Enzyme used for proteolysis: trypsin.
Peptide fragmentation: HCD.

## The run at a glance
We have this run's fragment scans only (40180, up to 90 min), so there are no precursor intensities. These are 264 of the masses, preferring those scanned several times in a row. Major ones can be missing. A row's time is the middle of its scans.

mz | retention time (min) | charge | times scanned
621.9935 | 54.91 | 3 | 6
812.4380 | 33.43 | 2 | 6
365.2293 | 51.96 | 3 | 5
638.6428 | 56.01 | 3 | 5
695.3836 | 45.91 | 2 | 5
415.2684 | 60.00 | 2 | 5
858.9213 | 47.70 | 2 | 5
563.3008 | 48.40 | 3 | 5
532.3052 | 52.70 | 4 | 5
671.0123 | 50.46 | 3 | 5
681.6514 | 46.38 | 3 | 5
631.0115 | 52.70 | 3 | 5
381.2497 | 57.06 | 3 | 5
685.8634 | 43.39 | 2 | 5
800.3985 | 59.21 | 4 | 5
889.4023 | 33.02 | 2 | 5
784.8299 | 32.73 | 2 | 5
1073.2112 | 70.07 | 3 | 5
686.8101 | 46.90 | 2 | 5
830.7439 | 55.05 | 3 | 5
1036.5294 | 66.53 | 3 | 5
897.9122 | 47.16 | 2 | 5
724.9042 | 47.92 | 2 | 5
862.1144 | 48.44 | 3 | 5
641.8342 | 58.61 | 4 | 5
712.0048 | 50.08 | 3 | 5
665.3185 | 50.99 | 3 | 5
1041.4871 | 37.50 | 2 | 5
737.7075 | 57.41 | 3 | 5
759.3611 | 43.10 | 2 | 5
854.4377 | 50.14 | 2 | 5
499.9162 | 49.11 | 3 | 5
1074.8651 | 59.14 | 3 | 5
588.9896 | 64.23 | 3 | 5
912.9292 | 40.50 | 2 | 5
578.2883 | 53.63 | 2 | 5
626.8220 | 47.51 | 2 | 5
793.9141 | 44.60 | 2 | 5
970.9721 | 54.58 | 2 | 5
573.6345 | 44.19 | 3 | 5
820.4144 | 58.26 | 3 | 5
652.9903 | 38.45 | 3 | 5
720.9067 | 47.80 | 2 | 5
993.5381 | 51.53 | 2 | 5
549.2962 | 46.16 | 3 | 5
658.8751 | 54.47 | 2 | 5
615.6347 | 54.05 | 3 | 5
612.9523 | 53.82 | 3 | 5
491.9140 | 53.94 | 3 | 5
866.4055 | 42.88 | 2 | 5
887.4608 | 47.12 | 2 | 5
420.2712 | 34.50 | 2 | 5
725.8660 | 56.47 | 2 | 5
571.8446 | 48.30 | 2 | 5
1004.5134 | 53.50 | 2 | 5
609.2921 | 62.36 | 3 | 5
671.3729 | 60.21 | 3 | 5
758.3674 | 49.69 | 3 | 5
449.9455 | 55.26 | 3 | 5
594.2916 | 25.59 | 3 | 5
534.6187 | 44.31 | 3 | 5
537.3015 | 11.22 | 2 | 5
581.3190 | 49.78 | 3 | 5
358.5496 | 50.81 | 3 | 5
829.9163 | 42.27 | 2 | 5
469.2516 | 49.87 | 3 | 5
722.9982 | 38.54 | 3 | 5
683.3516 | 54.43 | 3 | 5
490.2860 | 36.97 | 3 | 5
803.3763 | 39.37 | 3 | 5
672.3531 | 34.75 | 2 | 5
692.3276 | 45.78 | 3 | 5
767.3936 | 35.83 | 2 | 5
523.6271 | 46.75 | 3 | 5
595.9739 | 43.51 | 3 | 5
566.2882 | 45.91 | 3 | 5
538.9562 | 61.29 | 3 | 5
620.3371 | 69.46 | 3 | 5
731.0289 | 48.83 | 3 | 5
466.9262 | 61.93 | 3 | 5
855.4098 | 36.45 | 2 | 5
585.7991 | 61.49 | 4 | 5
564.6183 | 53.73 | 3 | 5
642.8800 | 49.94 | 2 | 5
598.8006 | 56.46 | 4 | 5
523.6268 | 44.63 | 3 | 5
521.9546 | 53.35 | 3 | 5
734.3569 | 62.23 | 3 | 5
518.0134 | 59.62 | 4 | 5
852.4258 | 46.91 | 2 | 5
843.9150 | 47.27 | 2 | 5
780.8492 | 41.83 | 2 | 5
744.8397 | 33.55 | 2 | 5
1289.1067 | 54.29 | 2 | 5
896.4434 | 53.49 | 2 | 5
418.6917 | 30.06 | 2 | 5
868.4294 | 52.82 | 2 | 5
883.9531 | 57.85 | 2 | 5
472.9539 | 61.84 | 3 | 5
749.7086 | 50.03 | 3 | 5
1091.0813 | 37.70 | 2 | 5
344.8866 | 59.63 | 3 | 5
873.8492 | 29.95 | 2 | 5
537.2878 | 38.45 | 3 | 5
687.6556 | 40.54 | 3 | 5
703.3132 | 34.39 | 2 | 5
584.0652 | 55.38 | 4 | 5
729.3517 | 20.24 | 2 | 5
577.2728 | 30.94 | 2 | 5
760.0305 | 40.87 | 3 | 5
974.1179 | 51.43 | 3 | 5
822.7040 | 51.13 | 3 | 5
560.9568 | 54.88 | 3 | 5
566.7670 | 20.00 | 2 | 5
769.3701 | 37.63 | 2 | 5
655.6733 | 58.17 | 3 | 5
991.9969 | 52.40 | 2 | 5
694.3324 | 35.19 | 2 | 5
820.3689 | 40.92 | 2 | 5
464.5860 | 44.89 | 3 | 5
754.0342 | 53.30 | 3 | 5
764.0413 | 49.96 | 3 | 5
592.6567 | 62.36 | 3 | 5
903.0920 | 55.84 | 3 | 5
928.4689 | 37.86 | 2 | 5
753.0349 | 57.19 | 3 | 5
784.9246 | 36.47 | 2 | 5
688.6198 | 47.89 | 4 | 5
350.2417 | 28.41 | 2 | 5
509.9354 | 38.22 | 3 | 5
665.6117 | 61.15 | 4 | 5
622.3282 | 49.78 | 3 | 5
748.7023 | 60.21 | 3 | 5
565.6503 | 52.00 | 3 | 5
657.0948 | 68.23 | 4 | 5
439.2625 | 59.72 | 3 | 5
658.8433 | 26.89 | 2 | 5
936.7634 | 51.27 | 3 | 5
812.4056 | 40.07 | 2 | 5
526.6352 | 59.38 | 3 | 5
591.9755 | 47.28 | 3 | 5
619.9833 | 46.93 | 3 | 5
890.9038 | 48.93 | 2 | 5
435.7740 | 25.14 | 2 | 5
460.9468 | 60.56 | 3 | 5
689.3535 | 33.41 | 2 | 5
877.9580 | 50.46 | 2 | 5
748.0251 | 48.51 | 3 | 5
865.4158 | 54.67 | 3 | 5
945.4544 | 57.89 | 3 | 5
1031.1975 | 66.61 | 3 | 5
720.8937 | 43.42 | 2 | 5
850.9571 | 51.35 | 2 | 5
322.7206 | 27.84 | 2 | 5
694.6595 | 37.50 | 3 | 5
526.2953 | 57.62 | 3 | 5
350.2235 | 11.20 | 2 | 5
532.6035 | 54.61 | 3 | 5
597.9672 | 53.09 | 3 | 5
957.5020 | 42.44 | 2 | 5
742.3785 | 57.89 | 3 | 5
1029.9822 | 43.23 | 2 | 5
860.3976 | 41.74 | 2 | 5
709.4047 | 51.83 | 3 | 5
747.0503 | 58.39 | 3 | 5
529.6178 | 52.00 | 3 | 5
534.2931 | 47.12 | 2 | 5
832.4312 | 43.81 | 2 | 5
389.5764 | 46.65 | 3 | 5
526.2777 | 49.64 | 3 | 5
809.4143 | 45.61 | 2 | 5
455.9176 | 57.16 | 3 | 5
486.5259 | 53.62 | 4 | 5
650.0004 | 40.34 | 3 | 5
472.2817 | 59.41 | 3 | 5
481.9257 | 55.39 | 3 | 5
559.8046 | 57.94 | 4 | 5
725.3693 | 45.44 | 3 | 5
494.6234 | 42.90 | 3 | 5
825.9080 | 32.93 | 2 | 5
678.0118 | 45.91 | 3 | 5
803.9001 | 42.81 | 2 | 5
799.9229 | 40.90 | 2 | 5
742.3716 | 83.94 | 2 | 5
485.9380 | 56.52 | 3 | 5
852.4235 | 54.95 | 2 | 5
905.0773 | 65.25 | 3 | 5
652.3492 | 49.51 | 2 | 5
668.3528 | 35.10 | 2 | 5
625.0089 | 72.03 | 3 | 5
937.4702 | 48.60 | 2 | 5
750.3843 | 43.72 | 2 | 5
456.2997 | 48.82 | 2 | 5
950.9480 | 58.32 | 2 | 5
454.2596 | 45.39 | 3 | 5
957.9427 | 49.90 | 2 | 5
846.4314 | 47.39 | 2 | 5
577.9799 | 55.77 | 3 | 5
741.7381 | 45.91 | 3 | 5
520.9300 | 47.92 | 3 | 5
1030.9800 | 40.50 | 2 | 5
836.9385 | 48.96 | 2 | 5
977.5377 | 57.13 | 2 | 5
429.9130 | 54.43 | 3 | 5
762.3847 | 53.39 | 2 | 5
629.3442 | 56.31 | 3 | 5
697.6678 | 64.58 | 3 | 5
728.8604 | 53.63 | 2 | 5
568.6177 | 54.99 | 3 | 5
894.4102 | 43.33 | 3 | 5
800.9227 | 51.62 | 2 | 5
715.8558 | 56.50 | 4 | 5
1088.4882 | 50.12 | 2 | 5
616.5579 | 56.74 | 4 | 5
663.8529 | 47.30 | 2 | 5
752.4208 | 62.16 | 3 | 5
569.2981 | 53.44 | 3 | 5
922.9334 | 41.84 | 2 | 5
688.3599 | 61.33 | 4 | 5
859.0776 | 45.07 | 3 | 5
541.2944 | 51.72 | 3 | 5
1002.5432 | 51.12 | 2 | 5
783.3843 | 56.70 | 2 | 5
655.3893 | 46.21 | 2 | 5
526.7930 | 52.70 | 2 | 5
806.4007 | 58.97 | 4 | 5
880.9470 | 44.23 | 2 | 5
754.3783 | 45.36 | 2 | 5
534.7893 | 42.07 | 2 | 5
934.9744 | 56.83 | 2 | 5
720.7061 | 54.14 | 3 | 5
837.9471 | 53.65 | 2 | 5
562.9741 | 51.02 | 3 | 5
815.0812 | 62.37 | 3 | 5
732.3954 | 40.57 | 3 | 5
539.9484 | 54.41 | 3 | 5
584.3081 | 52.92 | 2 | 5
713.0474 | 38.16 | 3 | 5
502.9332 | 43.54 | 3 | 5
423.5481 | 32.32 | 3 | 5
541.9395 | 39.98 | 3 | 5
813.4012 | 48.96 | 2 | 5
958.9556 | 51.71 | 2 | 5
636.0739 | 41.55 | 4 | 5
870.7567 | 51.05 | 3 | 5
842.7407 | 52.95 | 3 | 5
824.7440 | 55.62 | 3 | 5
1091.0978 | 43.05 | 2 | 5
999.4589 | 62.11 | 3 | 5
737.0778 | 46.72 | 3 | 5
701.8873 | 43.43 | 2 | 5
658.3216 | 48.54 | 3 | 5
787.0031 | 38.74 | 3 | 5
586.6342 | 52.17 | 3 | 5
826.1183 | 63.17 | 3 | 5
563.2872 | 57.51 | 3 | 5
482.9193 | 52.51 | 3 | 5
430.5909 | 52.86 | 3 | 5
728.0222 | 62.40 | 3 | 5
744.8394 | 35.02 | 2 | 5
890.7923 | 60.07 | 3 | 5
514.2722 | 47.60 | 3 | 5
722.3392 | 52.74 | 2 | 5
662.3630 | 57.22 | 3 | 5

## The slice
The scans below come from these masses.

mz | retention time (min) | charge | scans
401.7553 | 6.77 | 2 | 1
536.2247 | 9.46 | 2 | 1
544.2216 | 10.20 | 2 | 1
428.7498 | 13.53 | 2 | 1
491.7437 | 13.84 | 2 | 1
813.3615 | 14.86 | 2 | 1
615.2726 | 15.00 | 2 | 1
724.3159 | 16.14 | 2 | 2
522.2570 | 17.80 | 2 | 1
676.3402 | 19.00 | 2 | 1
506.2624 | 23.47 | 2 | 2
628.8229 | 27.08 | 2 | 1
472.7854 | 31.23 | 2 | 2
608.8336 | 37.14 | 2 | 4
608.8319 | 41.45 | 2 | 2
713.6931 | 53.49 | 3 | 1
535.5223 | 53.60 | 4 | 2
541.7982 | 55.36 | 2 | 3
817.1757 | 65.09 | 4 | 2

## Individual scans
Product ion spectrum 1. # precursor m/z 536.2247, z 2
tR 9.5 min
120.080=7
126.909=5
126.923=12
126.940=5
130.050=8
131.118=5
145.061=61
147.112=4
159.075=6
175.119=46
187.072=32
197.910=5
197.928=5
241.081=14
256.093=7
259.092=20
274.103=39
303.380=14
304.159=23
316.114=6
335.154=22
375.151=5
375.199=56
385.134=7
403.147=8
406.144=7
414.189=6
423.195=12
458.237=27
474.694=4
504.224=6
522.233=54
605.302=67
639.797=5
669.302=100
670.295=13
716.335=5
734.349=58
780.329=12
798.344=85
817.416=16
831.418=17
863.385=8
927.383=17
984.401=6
Annotated peaks: 120.080 is Imm-F | 145.061 is b2 | 159.075 is internal GE-CO | 175.119 is y1 | 187.072 is internal GE | 241.081 is internal EE-H2O | 256.093 is b3-H2O | 259.092 is internal EE | 274.103 is b3 | 304.159 is y2 | 316.114 is internal GEE | 335.154 is y5²⁺ | 375.151 is a4 | 375.199 is y3 | 385.134 is b4-H2O | 403.147 is b4 | 458.237 is y4-CH4SO | 504.224 is y4-H2O | 522.233 is y4 | 605.302 is y5-CH4SO | 669.302 is y5 | 734.349 is y6-CH4SO | 780.329 is y6-H2O | 798.344 is y6 | 863.385 is y7-CH4SO | 927.383 is y7 | 984.401 is y8
Best match: SGEEFM[Oxidation]AER
Confidence: confident, 99%
Also possible: none found

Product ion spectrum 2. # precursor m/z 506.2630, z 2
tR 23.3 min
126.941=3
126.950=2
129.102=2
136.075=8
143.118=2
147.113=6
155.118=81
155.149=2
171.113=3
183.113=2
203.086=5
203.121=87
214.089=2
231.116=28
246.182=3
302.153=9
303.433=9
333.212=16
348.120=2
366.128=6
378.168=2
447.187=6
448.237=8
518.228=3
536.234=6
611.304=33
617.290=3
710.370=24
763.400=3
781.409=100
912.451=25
Annotated peaks: 129.102 is y1-H2O | 136.075 is Imm-Y | 143.118 is internal AV-CO | 147.113 is y1 | 171.113 is internal AV | 203.086 is internal MA | 203.121 is a2 | 231.116 is b2 | 246.182 is y2 | 302.153 is b3 | 333.212 is y3 | 348.120 is internal YDS-H2O | 366.128 is internal YDS | 378.168 is internal VYD | 448.237 is y4 | 611.304 is y5 | 710.370 is y6 | 763.400 is y7-H2O | 781.409 is y7 | 912.451 is y8
Best match: VMAVYDSVK
Confidence: confident, 99%
Also possible: none found

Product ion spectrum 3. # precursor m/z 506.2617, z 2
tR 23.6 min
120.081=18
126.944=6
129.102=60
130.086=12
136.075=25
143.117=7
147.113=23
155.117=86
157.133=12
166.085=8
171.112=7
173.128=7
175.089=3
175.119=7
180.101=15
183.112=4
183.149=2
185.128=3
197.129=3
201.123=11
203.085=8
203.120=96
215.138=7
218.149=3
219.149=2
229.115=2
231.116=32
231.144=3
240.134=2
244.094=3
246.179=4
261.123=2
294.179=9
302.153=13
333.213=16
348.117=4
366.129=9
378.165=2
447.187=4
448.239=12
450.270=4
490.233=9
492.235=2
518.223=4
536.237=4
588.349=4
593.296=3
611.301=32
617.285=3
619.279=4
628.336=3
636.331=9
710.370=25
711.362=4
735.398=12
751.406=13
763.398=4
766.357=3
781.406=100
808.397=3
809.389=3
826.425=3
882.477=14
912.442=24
The same precursor as scan 2 and at about the same time. Shared peaks include that scan's y1, y2, y3, y4, y5, y6, y7 and y8.
Annotated peaks: 129.102 is y1-H2O | 130.086 is y1-NH3 | 136.075 is Imm-Y | 143.117 is internal AV-CO | 147.113 is y1 | 171.112 is internal AV | 175.089 is internal MA-CO | 203.085 is internal MA | 203.120 is a2 | 231.116 is b2 | 246.179 is y2 | 302.153 is b3 | 333.213 is y3 | 348.117 is internal YDS-H2O | 366.129 is internal YDS | 378.165 is internal VYD | 448.239 is y4 | 593.296 is y5-H2O | 611.301 is y5 | 710.370 is y6 | 763.398 is y7-H2O | 781.406 is y7 | 912.442 is y8
Best match: VMAVYDSVK
Confidence: confident, 99%
Also possible: none found

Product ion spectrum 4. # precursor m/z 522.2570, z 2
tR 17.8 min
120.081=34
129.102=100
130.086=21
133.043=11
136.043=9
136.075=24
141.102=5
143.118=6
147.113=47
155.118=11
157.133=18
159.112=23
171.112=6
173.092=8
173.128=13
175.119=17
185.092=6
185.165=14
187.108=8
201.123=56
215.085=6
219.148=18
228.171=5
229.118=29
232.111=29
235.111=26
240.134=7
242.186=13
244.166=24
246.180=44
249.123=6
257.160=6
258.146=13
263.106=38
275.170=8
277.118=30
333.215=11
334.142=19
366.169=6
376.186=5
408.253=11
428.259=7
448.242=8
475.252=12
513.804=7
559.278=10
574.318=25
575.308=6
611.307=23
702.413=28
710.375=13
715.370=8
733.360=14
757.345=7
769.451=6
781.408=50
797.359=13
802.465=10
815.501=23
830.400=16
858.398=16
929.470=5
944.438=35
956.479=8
Against scan 2, the neutral mass is about 31.99 Da heavier. Recurring here: that scan's y1, y2, y3, y4, y5, y6 and y7. Moved by the same mass: that scan's b2 to 263.106, b3 to 334.142, y8 to 944.438.
Annotated peaks: 129.102 is y1-H2O | 130.086 is y1-NH3 | 136.075 is Imm-Y | 147.113 is y1 | 228.171 is y2-H2O | 235.111 is a2 | 246.180 is y2 | 263.106 is b2 | 333.215 is y3 | 334.142 is b3 | 448.242 is y4 | 611.307 is y5 | 710.375 is y6 | 781.408 is y7 | 944.438 is y8
Best match: VM[Dioxidation]AVYDSVK
Confidence: probable, 90%
Also possible: none found

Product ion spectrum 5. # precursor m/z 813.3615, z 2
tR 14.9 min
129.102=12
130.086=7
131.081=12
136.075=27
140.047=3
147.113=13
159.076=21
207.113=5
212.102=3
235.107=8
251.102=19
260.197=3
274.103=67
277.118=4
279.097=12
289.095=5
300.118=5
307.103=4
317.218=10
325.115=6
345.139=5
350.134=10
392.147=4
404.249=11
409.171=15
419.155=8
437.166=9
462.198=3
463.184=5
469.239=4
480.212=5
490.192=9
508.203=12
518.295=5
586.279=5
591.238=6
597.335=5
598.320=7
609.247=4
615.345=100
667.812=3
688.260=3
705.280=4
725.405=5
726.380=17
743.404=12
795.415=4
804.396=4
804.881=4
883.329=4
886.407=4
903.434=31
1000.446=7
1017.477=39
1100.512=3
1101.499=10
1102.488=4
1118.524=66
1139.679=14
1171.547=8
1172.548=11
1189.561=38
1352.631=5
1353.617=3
Annotated peaks: 129.102 is y1-H2O | 130.086 is y1-NH3 | 131.081 is a2 | 136.075 is Imm-Y | 147.113 is y1 | 159.076 is b2 | 207.113 is internal YA-CO | 212.102 is internal PN | 235.107 is internal YA | 251.102 is internal DY-CO | 260.197 is y2 | 274.103 is b3 | 279.097 is internal DY | 289.095 is internal C[Carbamidomethyl]Q | 317.218 is y3 | 350.134 is internal ADY | 404.249 is y4 | 409.171 is a4 | 419.155 is b4-H2O | 437.166 is b4 | 469.239 is internal PNSGL | 480.212 is a5 | 490.192 is b5-H2O | 508.203 is b5 | 518.295 is y5 | 586.279 is y11-H2O²⁺ | 591.238 is b6-H2O | 597.335 is y6-H2O | 598.320 is y6-NH3 | 609.247 is b6 | 615.345 is y6 | 667.812 is y12-H2O²⁺ | 705.280 is b7-H2O | 726.380 is y7-NH3 | 743.404 is y7 | 883.329 is b8 | 886.407 is y8-NH3 | 903.434 is y8 | 1000.446 is y9-NH3 | 1017.477 is y9 | 1100.512 is y10-H2O | 1101.499 is y10-NH3 | 1118.524 is y10 | 1171.547 is y11-H2O | 1172.548 is y11-H2O 13C | 1189.561 is y11 | 1352.631 is y12
Best match: SADYATNC[Carbamidomethyl]QPNSGLK
Confidence: confident, 99%
Also possible: none found

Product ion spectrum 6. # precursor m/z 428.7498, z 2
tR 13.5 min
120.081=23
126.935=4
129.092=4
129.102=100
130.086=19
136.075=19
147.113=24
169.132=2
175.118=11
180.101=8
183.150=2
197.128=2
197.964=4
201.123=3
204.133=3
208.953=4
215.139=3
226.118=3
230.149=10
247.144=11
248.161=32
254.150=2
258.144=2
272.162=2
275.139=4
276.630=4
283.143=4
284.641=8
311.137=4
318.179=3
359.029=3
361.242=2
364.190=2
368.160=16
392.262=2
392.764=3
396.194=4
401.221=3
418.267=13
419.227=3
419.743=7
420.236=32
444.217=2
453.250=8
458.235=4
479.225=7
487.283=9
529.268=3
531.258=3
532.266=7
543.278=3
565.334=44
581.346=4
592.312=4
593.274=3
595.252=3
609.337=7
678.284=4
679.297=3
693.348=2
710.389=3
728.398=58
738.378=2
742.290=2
Annotated peaks: 120.081 is Imm-F | 129.102 is y1-H2O | 130.086 is y1-NH3 | 136.075 is Imm-Y | 147.113 is y1 | 197.128 is internal IT-H2O | 201.123 is y4-NH3²⁺ | 215.139 is internal IT | 230.149 is y2-H2O | 248.161 is y2 | 254.150 is internal GIT-H2O | 272.162 is internal GIT | 275.139 is b2-NH3 | 283.143 is internal YF-CO | 311.137 is internal YF | 318.179 is internal FGI | 361.242 is y3 | 368.160 is internal YFG | 418.267 is y4 | 419.227 is internal FGIT | 419.743 is precursor-H2O²⁺ | 420.236 is precursor-NH3²⁺ | 479.225 is b4-NH3 | 565.334 is y5 | 581.346 is a5 | 592.312 is b5-NH3 | 609.337 is b5 | 710.389 is b6 | 728.398 is y6
Best match: KYFGITK
Confidence: confident, 99%
Also possible: none found

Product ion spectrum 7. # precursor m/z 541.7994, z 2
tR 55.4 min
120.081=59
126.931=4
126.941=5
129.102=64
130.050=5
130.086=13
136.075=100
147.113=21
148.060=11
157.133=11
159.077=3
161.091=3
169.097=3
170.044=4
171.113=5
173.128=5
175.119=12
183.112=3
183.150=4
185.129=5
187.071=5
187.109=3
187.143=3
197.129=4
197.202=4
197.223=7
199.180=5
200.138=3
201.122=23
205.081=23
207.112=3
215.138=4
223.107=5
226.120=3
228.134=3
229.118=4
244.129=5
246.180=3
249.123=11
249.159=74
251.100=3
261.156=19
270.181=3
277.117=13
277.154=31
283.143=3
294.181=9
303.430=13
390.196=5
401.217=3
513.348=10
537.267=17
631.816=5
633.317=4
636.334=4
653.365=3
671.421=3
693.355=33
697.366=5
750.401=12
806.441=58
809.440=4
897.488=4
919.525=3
Annotated peaks: 120.081 is Imm-F | 129.102 is y1-H2O | 130.086 is y1-NH3 | 136.075 is Imm-Y | 147.113 is y1 | 171.113 is internal LG | 244.129 is y2-NH3 | 249.123 is internal FE-CO | 249.159 is a2 | 261.156 is y2 | 270.181 is internal LGV | 277.117 is internal FE | 277.154 is b2 | 390.196 is y3 | 537.267 is y4 | 636.334 is y5 | 693.355 is y6 | 806.441 is y7 | 919.525 is y8
Best match: YLLGVFENK
Confidence: confident, 99%
Also possible: none found

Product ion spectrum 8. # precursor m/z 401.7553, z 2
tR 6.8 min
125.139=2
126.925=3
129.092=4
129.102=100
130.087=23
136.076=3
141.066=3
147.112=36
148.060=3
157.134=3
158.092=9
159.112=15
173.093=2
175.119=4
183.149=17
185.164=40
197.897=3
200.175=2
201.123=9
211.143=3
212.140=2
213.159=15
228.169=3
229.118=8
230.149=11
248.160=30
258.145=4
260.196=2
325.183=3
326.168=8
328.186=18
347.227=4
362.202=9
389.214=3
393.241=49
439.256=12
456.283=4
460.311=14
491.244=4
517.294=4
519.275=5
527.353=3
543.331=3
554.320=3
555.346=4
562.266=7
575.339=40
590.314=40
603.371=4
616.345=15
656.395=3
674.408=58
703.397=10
Annotated peaks: 129.102 is y1-H2O | 130.087 is y1-NH3 | 147.112 is y1 | 185.164 is internal LV-CO | 200.175 is a2 | 201.123 is internal VT | 211.143 is b2-NH3 | 213.159 is internal LV | 228.169 is b2 | 229.118 is internal DL | 230.149 is y2-H2O | 248.160 is y2 | 325.183 is b3-H2O | 326.168 is b3-NH3 | 328.186 is internal VDL | 347.227 is y3 | 393.241 is precursor-NH3²⁺ | 439.256 is b4-NH3 | 456.283 is b4 | 460.311 is y4 | 527.353 is a5 | 555.346 is b5 | 575.339 is y5 | 656.395 is b6 | 674.408 is y6
Best match: KVDLVTK
Confidence: confident, 99%
Also possible: none found

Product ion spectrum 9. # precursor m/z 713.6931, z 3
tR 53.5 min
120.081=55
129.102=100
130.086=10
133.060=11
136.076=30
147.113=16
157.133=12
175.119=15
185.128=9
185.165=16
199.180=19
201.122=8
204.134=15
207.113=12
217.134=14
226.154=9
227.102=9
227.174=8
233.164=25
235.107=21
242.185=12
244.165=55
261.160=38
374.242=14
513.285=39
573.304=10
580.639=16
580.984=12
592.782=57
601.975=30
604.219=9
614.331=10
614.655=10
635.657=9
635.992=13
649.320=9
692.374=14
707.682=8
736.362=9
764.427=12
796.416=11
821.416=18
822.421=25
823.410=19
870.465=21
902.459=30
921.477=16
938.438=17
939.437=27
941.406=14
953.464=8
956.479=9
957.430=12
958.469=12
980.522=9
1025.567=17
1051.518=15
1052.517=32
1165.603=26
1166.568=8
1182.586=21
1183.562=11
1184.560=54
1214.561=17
Annotated peaks: 120.081 is Imm-F | 136.076 is Imm-Y | 175.119 is y1 | 207.113 is a2 | 235.107 is b2 | 601.975 is y15³⁺ | 614.331 is y10-H2O²⁺ | 635.657 is y16³⁺ | 635.992 is y16³⁺ 13C | 707.682 is precursor-H2O³⁺ | 764.427 is y13-CH4SO²⁺ | 796.416 is y13²⁺ | 870.465 is y7-NH3 | 902.459 is y15²⁺
Best match: YATPDAM[Oxidation]KFPNDRLQSLR
Confidence: possible, 60%
Also possible: none found

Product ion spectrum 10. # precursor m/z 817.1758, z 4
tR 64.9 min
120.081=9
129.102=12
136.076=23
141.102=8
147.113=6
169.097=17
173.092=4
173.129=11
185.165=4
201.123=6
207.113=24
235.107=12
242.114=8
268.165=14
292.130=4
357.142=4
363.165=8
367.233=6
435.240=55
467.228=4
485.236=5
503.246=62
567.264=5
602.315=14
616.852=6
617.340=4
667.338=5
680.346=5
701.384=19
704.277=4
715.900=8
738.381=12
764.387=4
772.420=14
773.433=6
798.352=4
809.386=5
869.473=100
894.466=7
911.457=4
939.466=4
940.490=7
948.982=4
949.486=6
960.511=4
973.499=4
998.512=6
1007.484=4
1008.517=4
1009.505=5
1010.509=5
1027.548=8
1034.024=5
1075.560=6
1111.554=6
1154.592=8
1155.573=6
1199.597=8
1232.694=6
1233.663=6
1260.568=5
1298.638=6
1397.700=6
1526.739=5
Annotated peaks: 120.081 is Imm-F | 129.102 is y1-H2O | 136.076 is Imm-Y | 141.102 is internal AP-CO | 147.113 is y1 | 169.097 is internal AP | 173.092 is internal AT | 207.113 is a2 | 235.107 is b2 | 242.114 is internal PSG | 268.165 is internal PAV | 292.130 is internal YQ | 357.142 is internal PSGD | 363.165 is b3 | 367.233 is internal PAVV | 435.240 is y9²⁺ | 485.236 is y5-H2O | 503.246 is y5 | 567.264 is b5 | 602.315 is y6 | 680.346 is b6 | 701.384 is y7 | 772.420 is y8 | 809.386 is b7 | 869.473 is y9 | 948.982 is b16²⁺ | 949.486 is y27³⁺ | 998.512 is b17²⁺ | 1010.509 is y11-NH3 | 1027.548 is y11 | 1034.024 is b18²⁺ | 1075.560 is b19-H2O²⁺ | 1111.554 is b20-NH3²⁺ | 1154.592 is b21-H2O²⁺ | 1199.597 is b10 | 1298.638 is b11 | 1397.700 is b12 | 1526.739 is b13
Best match: AYQGFLEFKDVVEKNQVATASAPAVVPSGDK
Confidence: confident, 99%
Also possible: none found

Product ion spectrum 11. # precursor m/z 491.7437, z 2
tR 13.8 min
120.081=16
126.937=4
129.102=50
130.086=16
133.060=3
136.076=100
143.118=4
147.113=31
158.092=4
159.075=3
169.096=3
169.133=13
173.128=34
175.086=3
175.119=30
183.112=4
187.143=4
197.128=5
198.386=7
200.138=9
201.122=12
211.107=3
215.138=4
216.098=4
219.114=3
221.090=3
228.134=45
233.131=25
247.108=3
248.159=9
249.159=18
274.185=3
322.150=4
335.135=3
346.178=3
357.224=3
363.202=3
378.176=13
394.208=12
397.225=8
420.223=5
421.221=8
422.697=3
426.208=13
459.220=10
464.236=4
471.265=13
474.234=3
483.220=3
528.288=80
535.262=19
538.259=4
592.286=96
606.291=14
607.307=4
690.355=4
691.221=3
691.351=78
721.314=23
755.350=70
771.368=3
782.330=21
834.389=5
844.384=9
Annotated peaks: 136.076 is Imm-Y | 158.092 is y1-NH3 | 175.119 is y1 | 200.138 is a3 | 219.114 is internal VM[Oxidation]-CO | 221.090 is internal YG | 228.134 is b3 | 247.108 is internal VM[Oxidation] | 322.150 is y2 | 335.135 is internal YGN | 346.178 is y6-CH4SO²⁺ | 357.224 is y3-CH4SO | 378.176 is y6²⁺ | 421.221 is y3 | 426.208 is y7-NH3²⁺ | 471.265 is y4-CH4SO | 483.220 is precursor-NH3²⁺ | 528.288 is y5-CH4SO | 535.262 is y4 | 592.286 is y5 | 691.351 is y6-CH4SO | 755.350 is y6
Best match: GGLYGNVM[Oxidation]R
Confidence: probable, 90%
Also possible: none found

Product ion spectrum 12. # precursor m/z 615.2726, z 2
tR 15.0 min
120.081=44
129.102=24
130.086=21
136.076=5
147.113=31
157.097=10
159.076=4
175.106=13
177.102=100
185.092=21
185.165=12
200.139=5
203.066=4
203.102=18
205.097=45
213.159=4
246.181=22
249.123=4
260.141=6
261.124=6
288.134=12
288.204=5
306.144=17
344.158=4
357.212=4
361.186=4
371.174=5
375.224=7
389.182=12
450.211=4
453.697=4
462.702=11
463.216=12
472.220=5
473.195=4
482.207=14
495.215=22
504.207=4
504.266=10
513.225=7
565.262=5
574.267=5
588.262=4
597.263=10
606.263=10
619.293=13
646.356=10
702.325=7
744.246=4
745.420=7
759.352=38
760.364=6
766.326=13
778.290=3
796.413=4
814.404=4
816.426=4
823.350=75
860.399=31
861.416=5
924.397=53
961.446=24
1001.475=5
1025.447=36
Annotated peaks: 120.081 is Imm-F | 129.102 is y1-H2O | 130.086 is y1-NH3 | 147.113 is y1 | 159.076 is internal TG | 175.106 is internal TT-CO | 177.102 is a2 | 185.092 is internal TT-H2O | 203.102 is internal TT | 205.097 is b2 | 246.181 is y2 | 249.123 is internal FT | 288.134 is b3-H2O | 306.144 is b3 | 357.212 is y3-H2O | 375.224 is y3 | 389.182 is b4-H2O | 453.697 is y8-H2O²⁺ | 462.702 is y8²⁺ | 504.266 is y4 | 513.225 is y9²⁺ | 606.263 is precursor-H2O²⁺ | 619.293 is y5 | 702.325 is y6-CH4SO | 759.352 is y7-CH4SO | 766.326 is y6 | 823.350 is y7 | 860.399 is y8-CH4SO | 924.397 is y8 | 961.446 is y9-CH4SO | 1025.447 is y9
Best match: GFTTGM[Oxidation]DEEVK
Confidence: confident, 99%
Also possible: none found

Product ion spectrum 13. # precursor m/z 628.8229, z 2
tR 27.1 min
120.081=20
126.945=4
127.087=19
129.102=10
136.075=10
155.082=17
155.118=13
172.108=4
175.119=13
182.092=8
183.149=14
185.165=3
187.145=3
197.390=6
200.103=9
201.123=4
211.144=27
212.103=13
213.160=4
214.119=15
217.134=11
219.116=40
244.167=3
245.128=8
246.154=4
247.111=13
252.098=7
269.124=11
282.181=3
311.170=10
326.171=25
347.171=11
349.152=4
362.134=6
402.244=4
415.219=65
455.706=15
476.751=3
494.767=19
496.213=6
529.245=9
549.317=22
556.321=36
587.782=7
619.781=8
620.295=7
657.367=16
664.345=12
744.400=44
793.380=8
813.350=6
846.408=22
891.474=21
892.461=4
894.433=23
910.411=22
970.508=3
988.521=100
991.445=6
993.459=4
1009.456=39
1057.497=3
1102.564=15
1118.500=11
Annotated peaks: 120.081 is Imm-F | 127.087 is a2 | 155.082 is b2 | 175.119 is y1 | 252.098 is b3-NH3 | 269.124 is b3 | 349.152 is b4-NH3 | 494.767 is y9²⁺ | 556.321 is y5 | 657.367 is y6 | 744.400 is y7 | 891.474 is y8 | 970.508 is y9-H2O | 988.521 is y9 | 1102.564 is y10
Best match: GPNPFSTPVGQR
Confidence: confident, 99%
Also possible: none found

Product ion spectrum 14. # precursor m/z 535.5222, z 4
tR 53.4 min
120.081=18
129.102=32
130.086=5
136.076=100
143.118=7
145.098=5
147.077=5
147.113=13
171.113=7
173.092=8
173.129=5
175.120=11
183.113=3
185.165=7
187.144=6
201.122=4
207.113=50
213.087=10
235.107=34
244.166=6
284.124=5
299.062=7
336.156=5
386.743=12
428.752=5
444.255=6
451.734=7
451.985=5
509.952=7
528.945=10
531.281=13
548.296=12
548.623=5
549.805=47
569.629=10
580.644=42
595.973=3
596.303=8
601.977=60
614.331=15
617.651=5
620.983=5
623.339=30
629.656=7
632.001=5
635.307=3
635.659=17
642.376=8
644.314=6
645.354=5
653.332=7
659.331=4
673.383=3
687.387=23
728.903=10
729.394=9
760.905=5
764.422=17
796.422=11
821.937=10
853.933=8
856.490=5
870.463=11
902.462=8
Annotated peaks: 120.081 is Imm-F | 136.076 is Imm-Y | 145.098 is internal AT-CO | 173.092 is internal AT | 173.129 is internal SL-CO | 175.120 is y1 | 183.113 is internal SL-H2O | 201.122 is internal SL | 207.113 is a2 | 213.087 is internal PD | 235.107 is b2 | 284.124 is internal PDA | 336.156 is b3 | 386.743 is y6²⁺ | 444.255 is y7²⁺ | 451.734 is y15⁴⁺ | 451.985 is y15⁴⁺ 13C | 531.281 is y13³⁺ | 549.805 is y9²⁺ | 569.629 is y14³⁺ | 601.977 is y15³⁺ | 614.331 is y10-H2O²⁺ | 623.339 is y10²⁺ | 635.659 is y16³⁺ | 659.331 is y17³⁺ | 687.387 is y11²⁺ | 728.903 is y12-CH4SO²⁺ | 760.905 is y12²⁺ | 764.422 is y13-CH4SO²⁺ | 796.422 is y13²⁺ | 821.937 is y14-CH4SO²⁺ | 853.933 is y14²⁺ | 870.463 is y15-CH4SO²⁺ | 902.462 is y15²⁺
Best match: YATPDAM[Oxidation]KFPNDRLQSLR
Confidence: confident, 99%
Also possible: none found

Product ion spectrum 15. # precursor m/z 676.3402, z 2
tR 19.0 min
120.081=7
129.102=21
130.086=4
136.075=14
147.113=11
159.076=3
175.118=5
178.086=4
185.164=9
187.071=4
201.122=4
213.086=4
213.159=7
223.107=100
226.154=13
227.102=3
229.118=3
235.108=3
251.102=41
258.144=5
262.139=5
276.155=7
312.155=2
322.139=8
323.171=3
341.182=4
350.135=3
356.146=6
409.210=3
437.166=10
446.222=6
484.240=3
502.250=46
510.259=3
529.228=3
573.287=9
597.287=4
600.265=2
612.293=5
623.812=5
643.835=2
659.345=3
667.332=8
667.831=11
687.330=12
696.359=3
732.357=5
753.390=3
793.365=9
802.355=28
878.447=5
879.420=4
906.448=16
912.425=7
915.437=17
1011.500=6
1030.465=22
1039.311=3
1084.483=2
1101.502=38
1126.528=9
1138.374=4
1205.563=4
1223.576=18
Annotated peaks: 120.081 is Imm-F | 129.102 is y1-H2O | 130.086 is y1-NH3 | 147.113 is y1 | 226.154 is b2 | 262.139 is y2 | 323.171 is b3-H2O | 341.182 is b3 | 409.210 is y3 | 510.259 is y4 | 597.287 is y5 | 612.293 is y11²⁺ | 667.332 is precursor-H2O²⁺ | 667.831 is precursor-NH3²⁺ | 696.359 is y6 | 912.425 is y8 | 1011.500 is y9 | 1126.528 is y10 | 1205.563 is b11 | 1223.576 is y11
Best match: KPDVSEVSTFDK
Confidence: confident, 99%
Also possible: none found

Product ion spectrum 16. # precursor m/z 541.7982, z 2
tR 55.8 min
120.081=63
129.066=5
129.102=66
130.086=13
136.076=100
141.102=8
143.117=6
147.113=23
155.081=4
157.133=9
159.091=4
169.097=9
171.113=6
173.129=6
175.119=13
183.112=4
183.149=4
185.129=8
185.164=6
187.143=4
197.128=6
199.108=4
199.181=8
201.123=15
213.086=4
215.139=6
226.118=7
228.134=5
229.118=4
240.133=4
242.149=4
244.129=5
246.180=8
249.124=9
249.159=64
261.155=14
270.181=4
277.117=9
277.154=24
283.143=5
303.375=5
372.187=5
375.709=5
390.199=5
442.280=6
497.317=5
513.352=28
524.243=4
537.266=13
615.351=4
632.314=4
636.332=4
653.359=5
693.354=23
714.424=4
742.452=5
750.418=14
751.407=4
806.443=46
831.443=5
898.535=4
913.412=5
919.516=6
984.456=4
Same precursor as scan 7 and at about the same time. The peaks in common include scan 7's y1, y2, y3, y4, y5, y6, y7 and y8.
Annotated peaks: 120.081 is Imm-F | 129.102 is y1-H2O | 130.086 is y1-NH3 | 136.076 is Imm-Y | 143.117 is internal LG-CO | 147.113 is y1 | 171.113 is internal LG | 244.129 is y2-NH3 | 249.124 is internal FE-CO | 249.159 is a2 | 261.155 is y2 | 270.181 is internal LGV | 277.117 is internal FE | 277.154 is b2 | 372.187 is y3-H2O | 390.199 is y3 | 537.266 is y4 | 636.332 is y5 | 693.354 is y6 | 806.443 is y7 | 919.516 is y8
Best match: YLLGVFENK
Confidence: confident, 99%
Also possible: none found

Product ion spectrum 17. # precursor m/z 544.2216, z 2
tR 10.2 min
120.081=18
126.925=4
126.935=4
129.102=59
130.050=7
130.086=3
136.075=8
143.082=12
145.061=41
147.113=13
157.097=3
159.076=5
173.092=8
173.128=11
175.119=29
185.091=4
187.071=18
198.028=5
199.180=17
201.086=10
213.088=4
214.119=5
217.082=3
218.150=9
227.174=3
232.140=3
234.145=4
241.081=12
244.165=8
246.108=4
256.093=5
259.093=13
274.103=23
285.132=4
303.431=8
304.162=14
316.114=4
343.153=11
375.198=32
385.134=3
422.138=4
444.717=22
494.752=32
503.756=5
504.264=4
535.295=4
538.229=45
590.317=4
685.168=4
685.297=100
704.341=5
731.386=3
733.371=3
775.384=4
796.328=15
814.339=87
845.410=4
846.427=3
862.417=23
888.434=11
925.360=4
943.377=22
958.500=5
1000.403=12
Relative to scan 1, the neutral mass is about 15.99 Da heavier. Shared peaks include scan 1's b2, b3, y1, y2 and y3. Moved by the same mass, divided by the ion's charge: scan 1's y4 to 538.229, y5 to 685.297, y5²⁺ to 343.153, y6 to 814.339, y7 to 943.377.
Annotated peaks: 120.081 is Imm-F | 145.061 is b2 | 159.076 is internal GE-CO | 173.092 is internal AE-CO | 175.119 is y1 | 187.071 is internal GE | 201.086 is internal AE | 241.081 is internal EE-H2O | 246.108 is a3 | 256.093 is b3-H2O | 259.093 is internal EE | 274.103 is b3 | 304.162 is y2 | 316.114 is internal GEE | 343.153 is y5²⁺ | 375.198 is y3 | 385.134 is b4-H2O | 538.229 is y4 | 685.297 is y5 | 796.328 is y6-H2O | 814.339 is y6 | 943.377 is y7 | 1000.403 is y8
Best match: SGEEFM[Dioxidation]AER
Confidence: probable, 90%
Also possible: none found

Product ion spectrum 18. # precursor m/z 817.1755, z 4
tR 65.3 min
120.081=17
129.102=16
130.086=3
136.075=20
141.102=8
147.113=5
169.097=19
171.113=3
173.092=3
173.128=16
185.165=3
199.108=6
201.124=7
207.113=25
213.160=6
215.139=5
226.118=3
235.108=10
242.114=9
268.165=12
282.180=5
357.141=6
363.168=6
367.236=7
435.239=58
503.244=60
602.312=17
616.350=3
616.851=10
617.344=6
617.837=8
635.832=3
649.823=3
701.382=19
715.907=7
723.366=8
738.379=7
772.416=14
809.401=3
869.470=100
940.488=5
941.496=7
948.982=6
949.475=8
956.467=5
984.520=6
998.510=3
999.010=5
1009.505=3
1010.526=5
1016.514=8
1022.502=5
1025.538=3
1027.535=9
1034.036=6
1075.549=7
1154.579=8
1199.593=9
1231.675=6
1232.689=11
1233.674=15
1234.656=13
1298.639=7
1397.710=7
Same precursor as scan 10 and at about the same time. Recurring here: scan 10's y1, y5, y6, y7, y8, y9, y9²⁺ and y11.
Annotated peaks: 120.081 is Imm-F | 129.102 is y1-H2O | 130.086 is y1-NH3 | 136.075 is Imm-Y | 141.102 is internal AP-CO | 147.113 is y1 | 169.097 is internal AP | 171.113 is internal VA | 173.092 is internal AT | 207.113 is a2 | 235.108 is b2 | 242.114 is internal PSG | 268.165 is internal PAV | 357.141 is internal PSGD | 363.168 is b3 | 367.236 is internal PAVV | 435.239 is y9²⁺ | 503.244 is y5 | 602.312 is y6 | 635.832 is y14²⁺ | 649.823 is b11²⁺ | 701.382 is y7 | 723.366 is b19³⁺ | 772.416 is y8 | 869.470 is y9 | 948.982 is b16²⁺ | 984.520 is y20²⁺ | 998.510 is b17²⁺ | 999.010 is b17²⁺ 13C | 1010.526 is y11-NH3 | 1027.535 is y11 | 1034.036 is b18²⁺ | 1075.549 is b19-H2O²⁺ | 1154.579 is b21-H2O²⁺ | 1298.639 is b11 | 1397.710 is b12
Best match: AYQGFLEFKDVVEKNQVATASAPAVVPSGDK
Confidence: confident, 99%
Also possible: none found

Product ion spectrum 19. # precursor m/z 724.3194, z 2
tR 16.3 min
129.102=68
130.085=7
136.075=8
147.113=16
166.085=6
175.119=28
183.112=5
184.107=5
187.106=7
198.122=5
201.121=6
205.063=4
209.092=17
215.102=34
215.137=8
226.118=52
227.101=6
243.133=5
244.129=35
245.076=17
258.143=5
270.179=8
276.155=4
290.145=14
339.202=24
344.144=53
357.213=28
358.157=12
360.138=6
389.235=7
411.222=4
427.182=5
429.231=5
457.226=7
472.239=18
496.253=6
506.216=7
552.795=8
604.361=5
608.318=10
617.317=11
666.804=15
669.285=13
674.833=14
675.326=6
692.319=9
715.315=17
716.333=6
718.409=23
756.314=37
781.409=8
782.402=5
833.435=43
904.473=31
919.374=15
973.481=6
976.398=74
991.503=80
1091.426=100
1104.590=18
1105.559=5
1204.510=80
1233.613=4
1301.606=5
Annotated peaks: 136.075 is Imm-Y | 175.119 is y1 | 226.118 is b2-H2O | 227.101 is b2-NH3 | 244.129 is b2 | 245.076 is internal ED | 290.145 is y2 | 339.202 is b3-H2O | 357.213 is b3 | 472.239 is b4 | 506.216 is y4 | 666.804 is y11²⁺ | 669.285 is y5 | 692.319 is b6 | 715.315 is precursor-H2O²⁺ | 756.314 is y6 | 919.374 is y7 | 976.398 is y8 | 1091.426 is y9 | 1204.510 is y10
Best match: DKLDGYSYSEDR
Confidence: confident, 99%
Also possible: none found

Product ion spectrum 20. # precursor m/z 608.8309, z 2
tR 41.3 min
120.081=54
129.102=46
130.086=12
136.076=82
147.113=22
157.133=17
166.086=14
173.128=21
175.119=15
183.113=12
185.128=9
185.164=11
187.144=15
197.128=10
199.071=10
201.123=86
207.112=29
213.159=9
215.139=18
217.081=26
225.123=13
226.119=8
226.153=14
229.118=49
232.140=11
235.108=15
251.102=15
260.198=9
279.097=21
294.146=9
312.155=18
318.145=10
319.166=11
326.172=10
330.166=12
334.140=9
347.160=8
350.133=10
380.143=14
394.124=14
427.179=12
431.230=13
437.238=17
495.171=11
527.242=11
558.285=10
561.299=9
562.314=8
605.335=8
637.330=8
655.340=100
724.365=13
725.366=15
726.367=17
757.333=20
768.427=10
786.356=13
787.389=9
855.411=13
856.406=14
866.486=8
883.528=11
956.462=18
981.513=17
Annotated peaks: 120.081 is Imm-F | 129.102 is y1-H2O | 130.086 is y1-NH3 | 147.113 is y1 | 173.128 is a2 | 183.113 is b2-H2O | 201.123 is b2 | 319.166 is y6-H2O²⁺ | 431.230 is b4-H2O | 558.285 is y5 | 637.330 is y6-H2O | 655.340 is y6 | 768.427 is y7
Best match: ISFTLPPGQEK
Confidence: confident, 99%
Also possible: none found

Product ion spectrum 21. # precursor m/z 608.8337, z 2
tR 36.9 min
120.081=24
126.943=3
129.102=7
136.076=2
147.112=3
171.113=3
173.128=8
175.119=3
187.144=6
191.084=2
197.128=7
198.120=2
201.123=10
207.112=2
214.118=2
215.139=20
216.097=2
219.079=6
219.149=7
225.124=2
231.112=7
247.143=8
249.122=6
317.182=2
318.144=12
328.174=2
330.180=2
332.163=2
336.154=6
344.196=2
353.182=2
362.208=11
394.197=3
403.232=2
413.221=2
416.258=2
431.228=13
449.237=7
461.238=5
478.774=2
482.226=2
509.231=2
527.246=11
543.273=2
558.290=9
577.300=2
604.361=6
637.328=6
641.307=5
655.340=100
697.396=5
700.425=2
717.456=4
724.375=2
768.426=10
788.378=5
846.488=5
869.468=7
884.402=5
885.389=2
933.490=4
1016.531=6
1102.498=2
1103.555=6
The same precursor as scan 20, but 4 min earlier. Shared peaks include that scan's b2, y1, y5, y6 and y7.
Annotated peaks: 120.081 is Imm-F | 129.102 is y1-H2O | 147.112 is y1 | 173.128 is a2 | 187.144 is internal TL-CO | 197.128 is internal TL-H2O | 201.123 is b2 | 215.139 is internal TL | 231.112 is internal FT-H2O | 249.122 is internal FT | 318.144 is internal SFT-H2O | 328.174 is y6²⁺ | 330.180 is b3-H2O | 336.154 is internal SFT | 344.196 is internal FTL-H2O | 362.208 is internal FTL | 431.228 is b4-H2O | 449.237 is b4 | 461.238 is y4 | 509.231 is internal PPGQE | 558.290 is y5 | 637.328 is y6-H2O | 655.340 is y6 | 768.426 is y7 | 869.468 is y8 | 1016.531 is y9 | 1103.555 is y10
Best match: ISFTLPPGQEK
Confidence: confident, 99%
Also possible: none found

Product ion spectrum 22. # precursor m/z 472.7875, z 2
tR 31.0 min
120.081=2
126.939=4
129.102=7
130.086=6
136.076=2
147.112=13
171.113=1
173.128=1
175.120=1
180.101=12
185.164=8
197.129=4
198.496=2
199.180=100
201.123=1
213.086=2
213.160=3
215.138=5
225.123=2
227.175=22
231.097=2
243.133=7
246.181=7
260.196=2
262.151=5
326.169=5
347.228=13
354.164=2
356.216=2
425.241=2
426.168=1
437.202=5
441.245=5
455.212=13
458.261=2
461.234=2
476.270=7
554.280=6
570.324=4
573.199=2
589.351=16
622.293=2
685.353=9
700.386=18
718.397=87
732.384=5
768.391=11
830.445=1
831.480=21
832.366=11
Annotated peaks: 129.102 is y1-H2O | 130.086 is y1-NH3 | 147.112 is y1 | 173.128 is internal TV-CO | 199.180 is a2 | 201.123 is internal TV | 213.086 is internal ET-H2O | 215.138 is internal IE-CO | 225.123 is internal IE-H2O | 227.175 is b2 | 231.097 is internal ET | 243.133 is internal IE | 246.181 is y2 | 347.228 is y3 | 356.216 is b3 | 458.261 is y4-H2O | 476.270 is y4 | 589.351 is y5 | 700.386 is y6-H2O | 718.397 is y6 | 831.480 is y7
Best match: LIELETVK
Confidence: confident, 99%
Also possible: none found

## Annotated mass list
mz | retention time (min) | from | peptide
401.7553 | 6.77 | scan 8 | KVDLVTK
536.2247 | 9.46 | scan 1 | SGEEFM[Oxidation]AER
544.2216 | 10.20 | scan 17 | SGEEFM[Dioxidation]AER
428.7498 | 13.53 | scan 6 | KYFGITK
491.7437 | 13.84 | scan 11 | GGLYGNVM[Oxidation]R
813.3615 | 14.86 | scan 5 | SADYATNC[Carbamidomethyl]QPNSGLK
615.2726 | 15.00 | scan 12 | GFTTGM[Oxidation]DEEVK
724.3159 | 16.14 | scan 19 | DKLDGYSYSEDR
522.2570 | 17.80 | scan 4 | VM[Dioxidation]AVYDSVK
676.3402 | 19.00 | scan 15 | KPDVSEVSTFDK
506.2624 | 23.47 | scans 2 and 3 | VMAVYDSVK
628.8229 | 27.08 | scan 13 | GPNPFSTPVGQR
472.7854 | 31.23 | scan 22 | LIELETVK
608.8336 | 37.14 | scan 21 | ISFTLPPGQEK
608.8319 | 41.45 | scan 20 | ISFTLPPGQEK
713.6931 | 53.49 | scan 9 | YATPDAM[Oxidation]KFPNDRLQSLR (uncertain)
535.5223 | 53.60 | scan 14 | YATPDAM[Oxidation]KFPNDRLQSLR
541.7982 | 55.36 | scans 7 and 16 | YLLGVFENK
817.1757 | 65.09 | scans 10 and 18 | AYQGFLEFKDVVEKNQVATASAPAVVPSGDK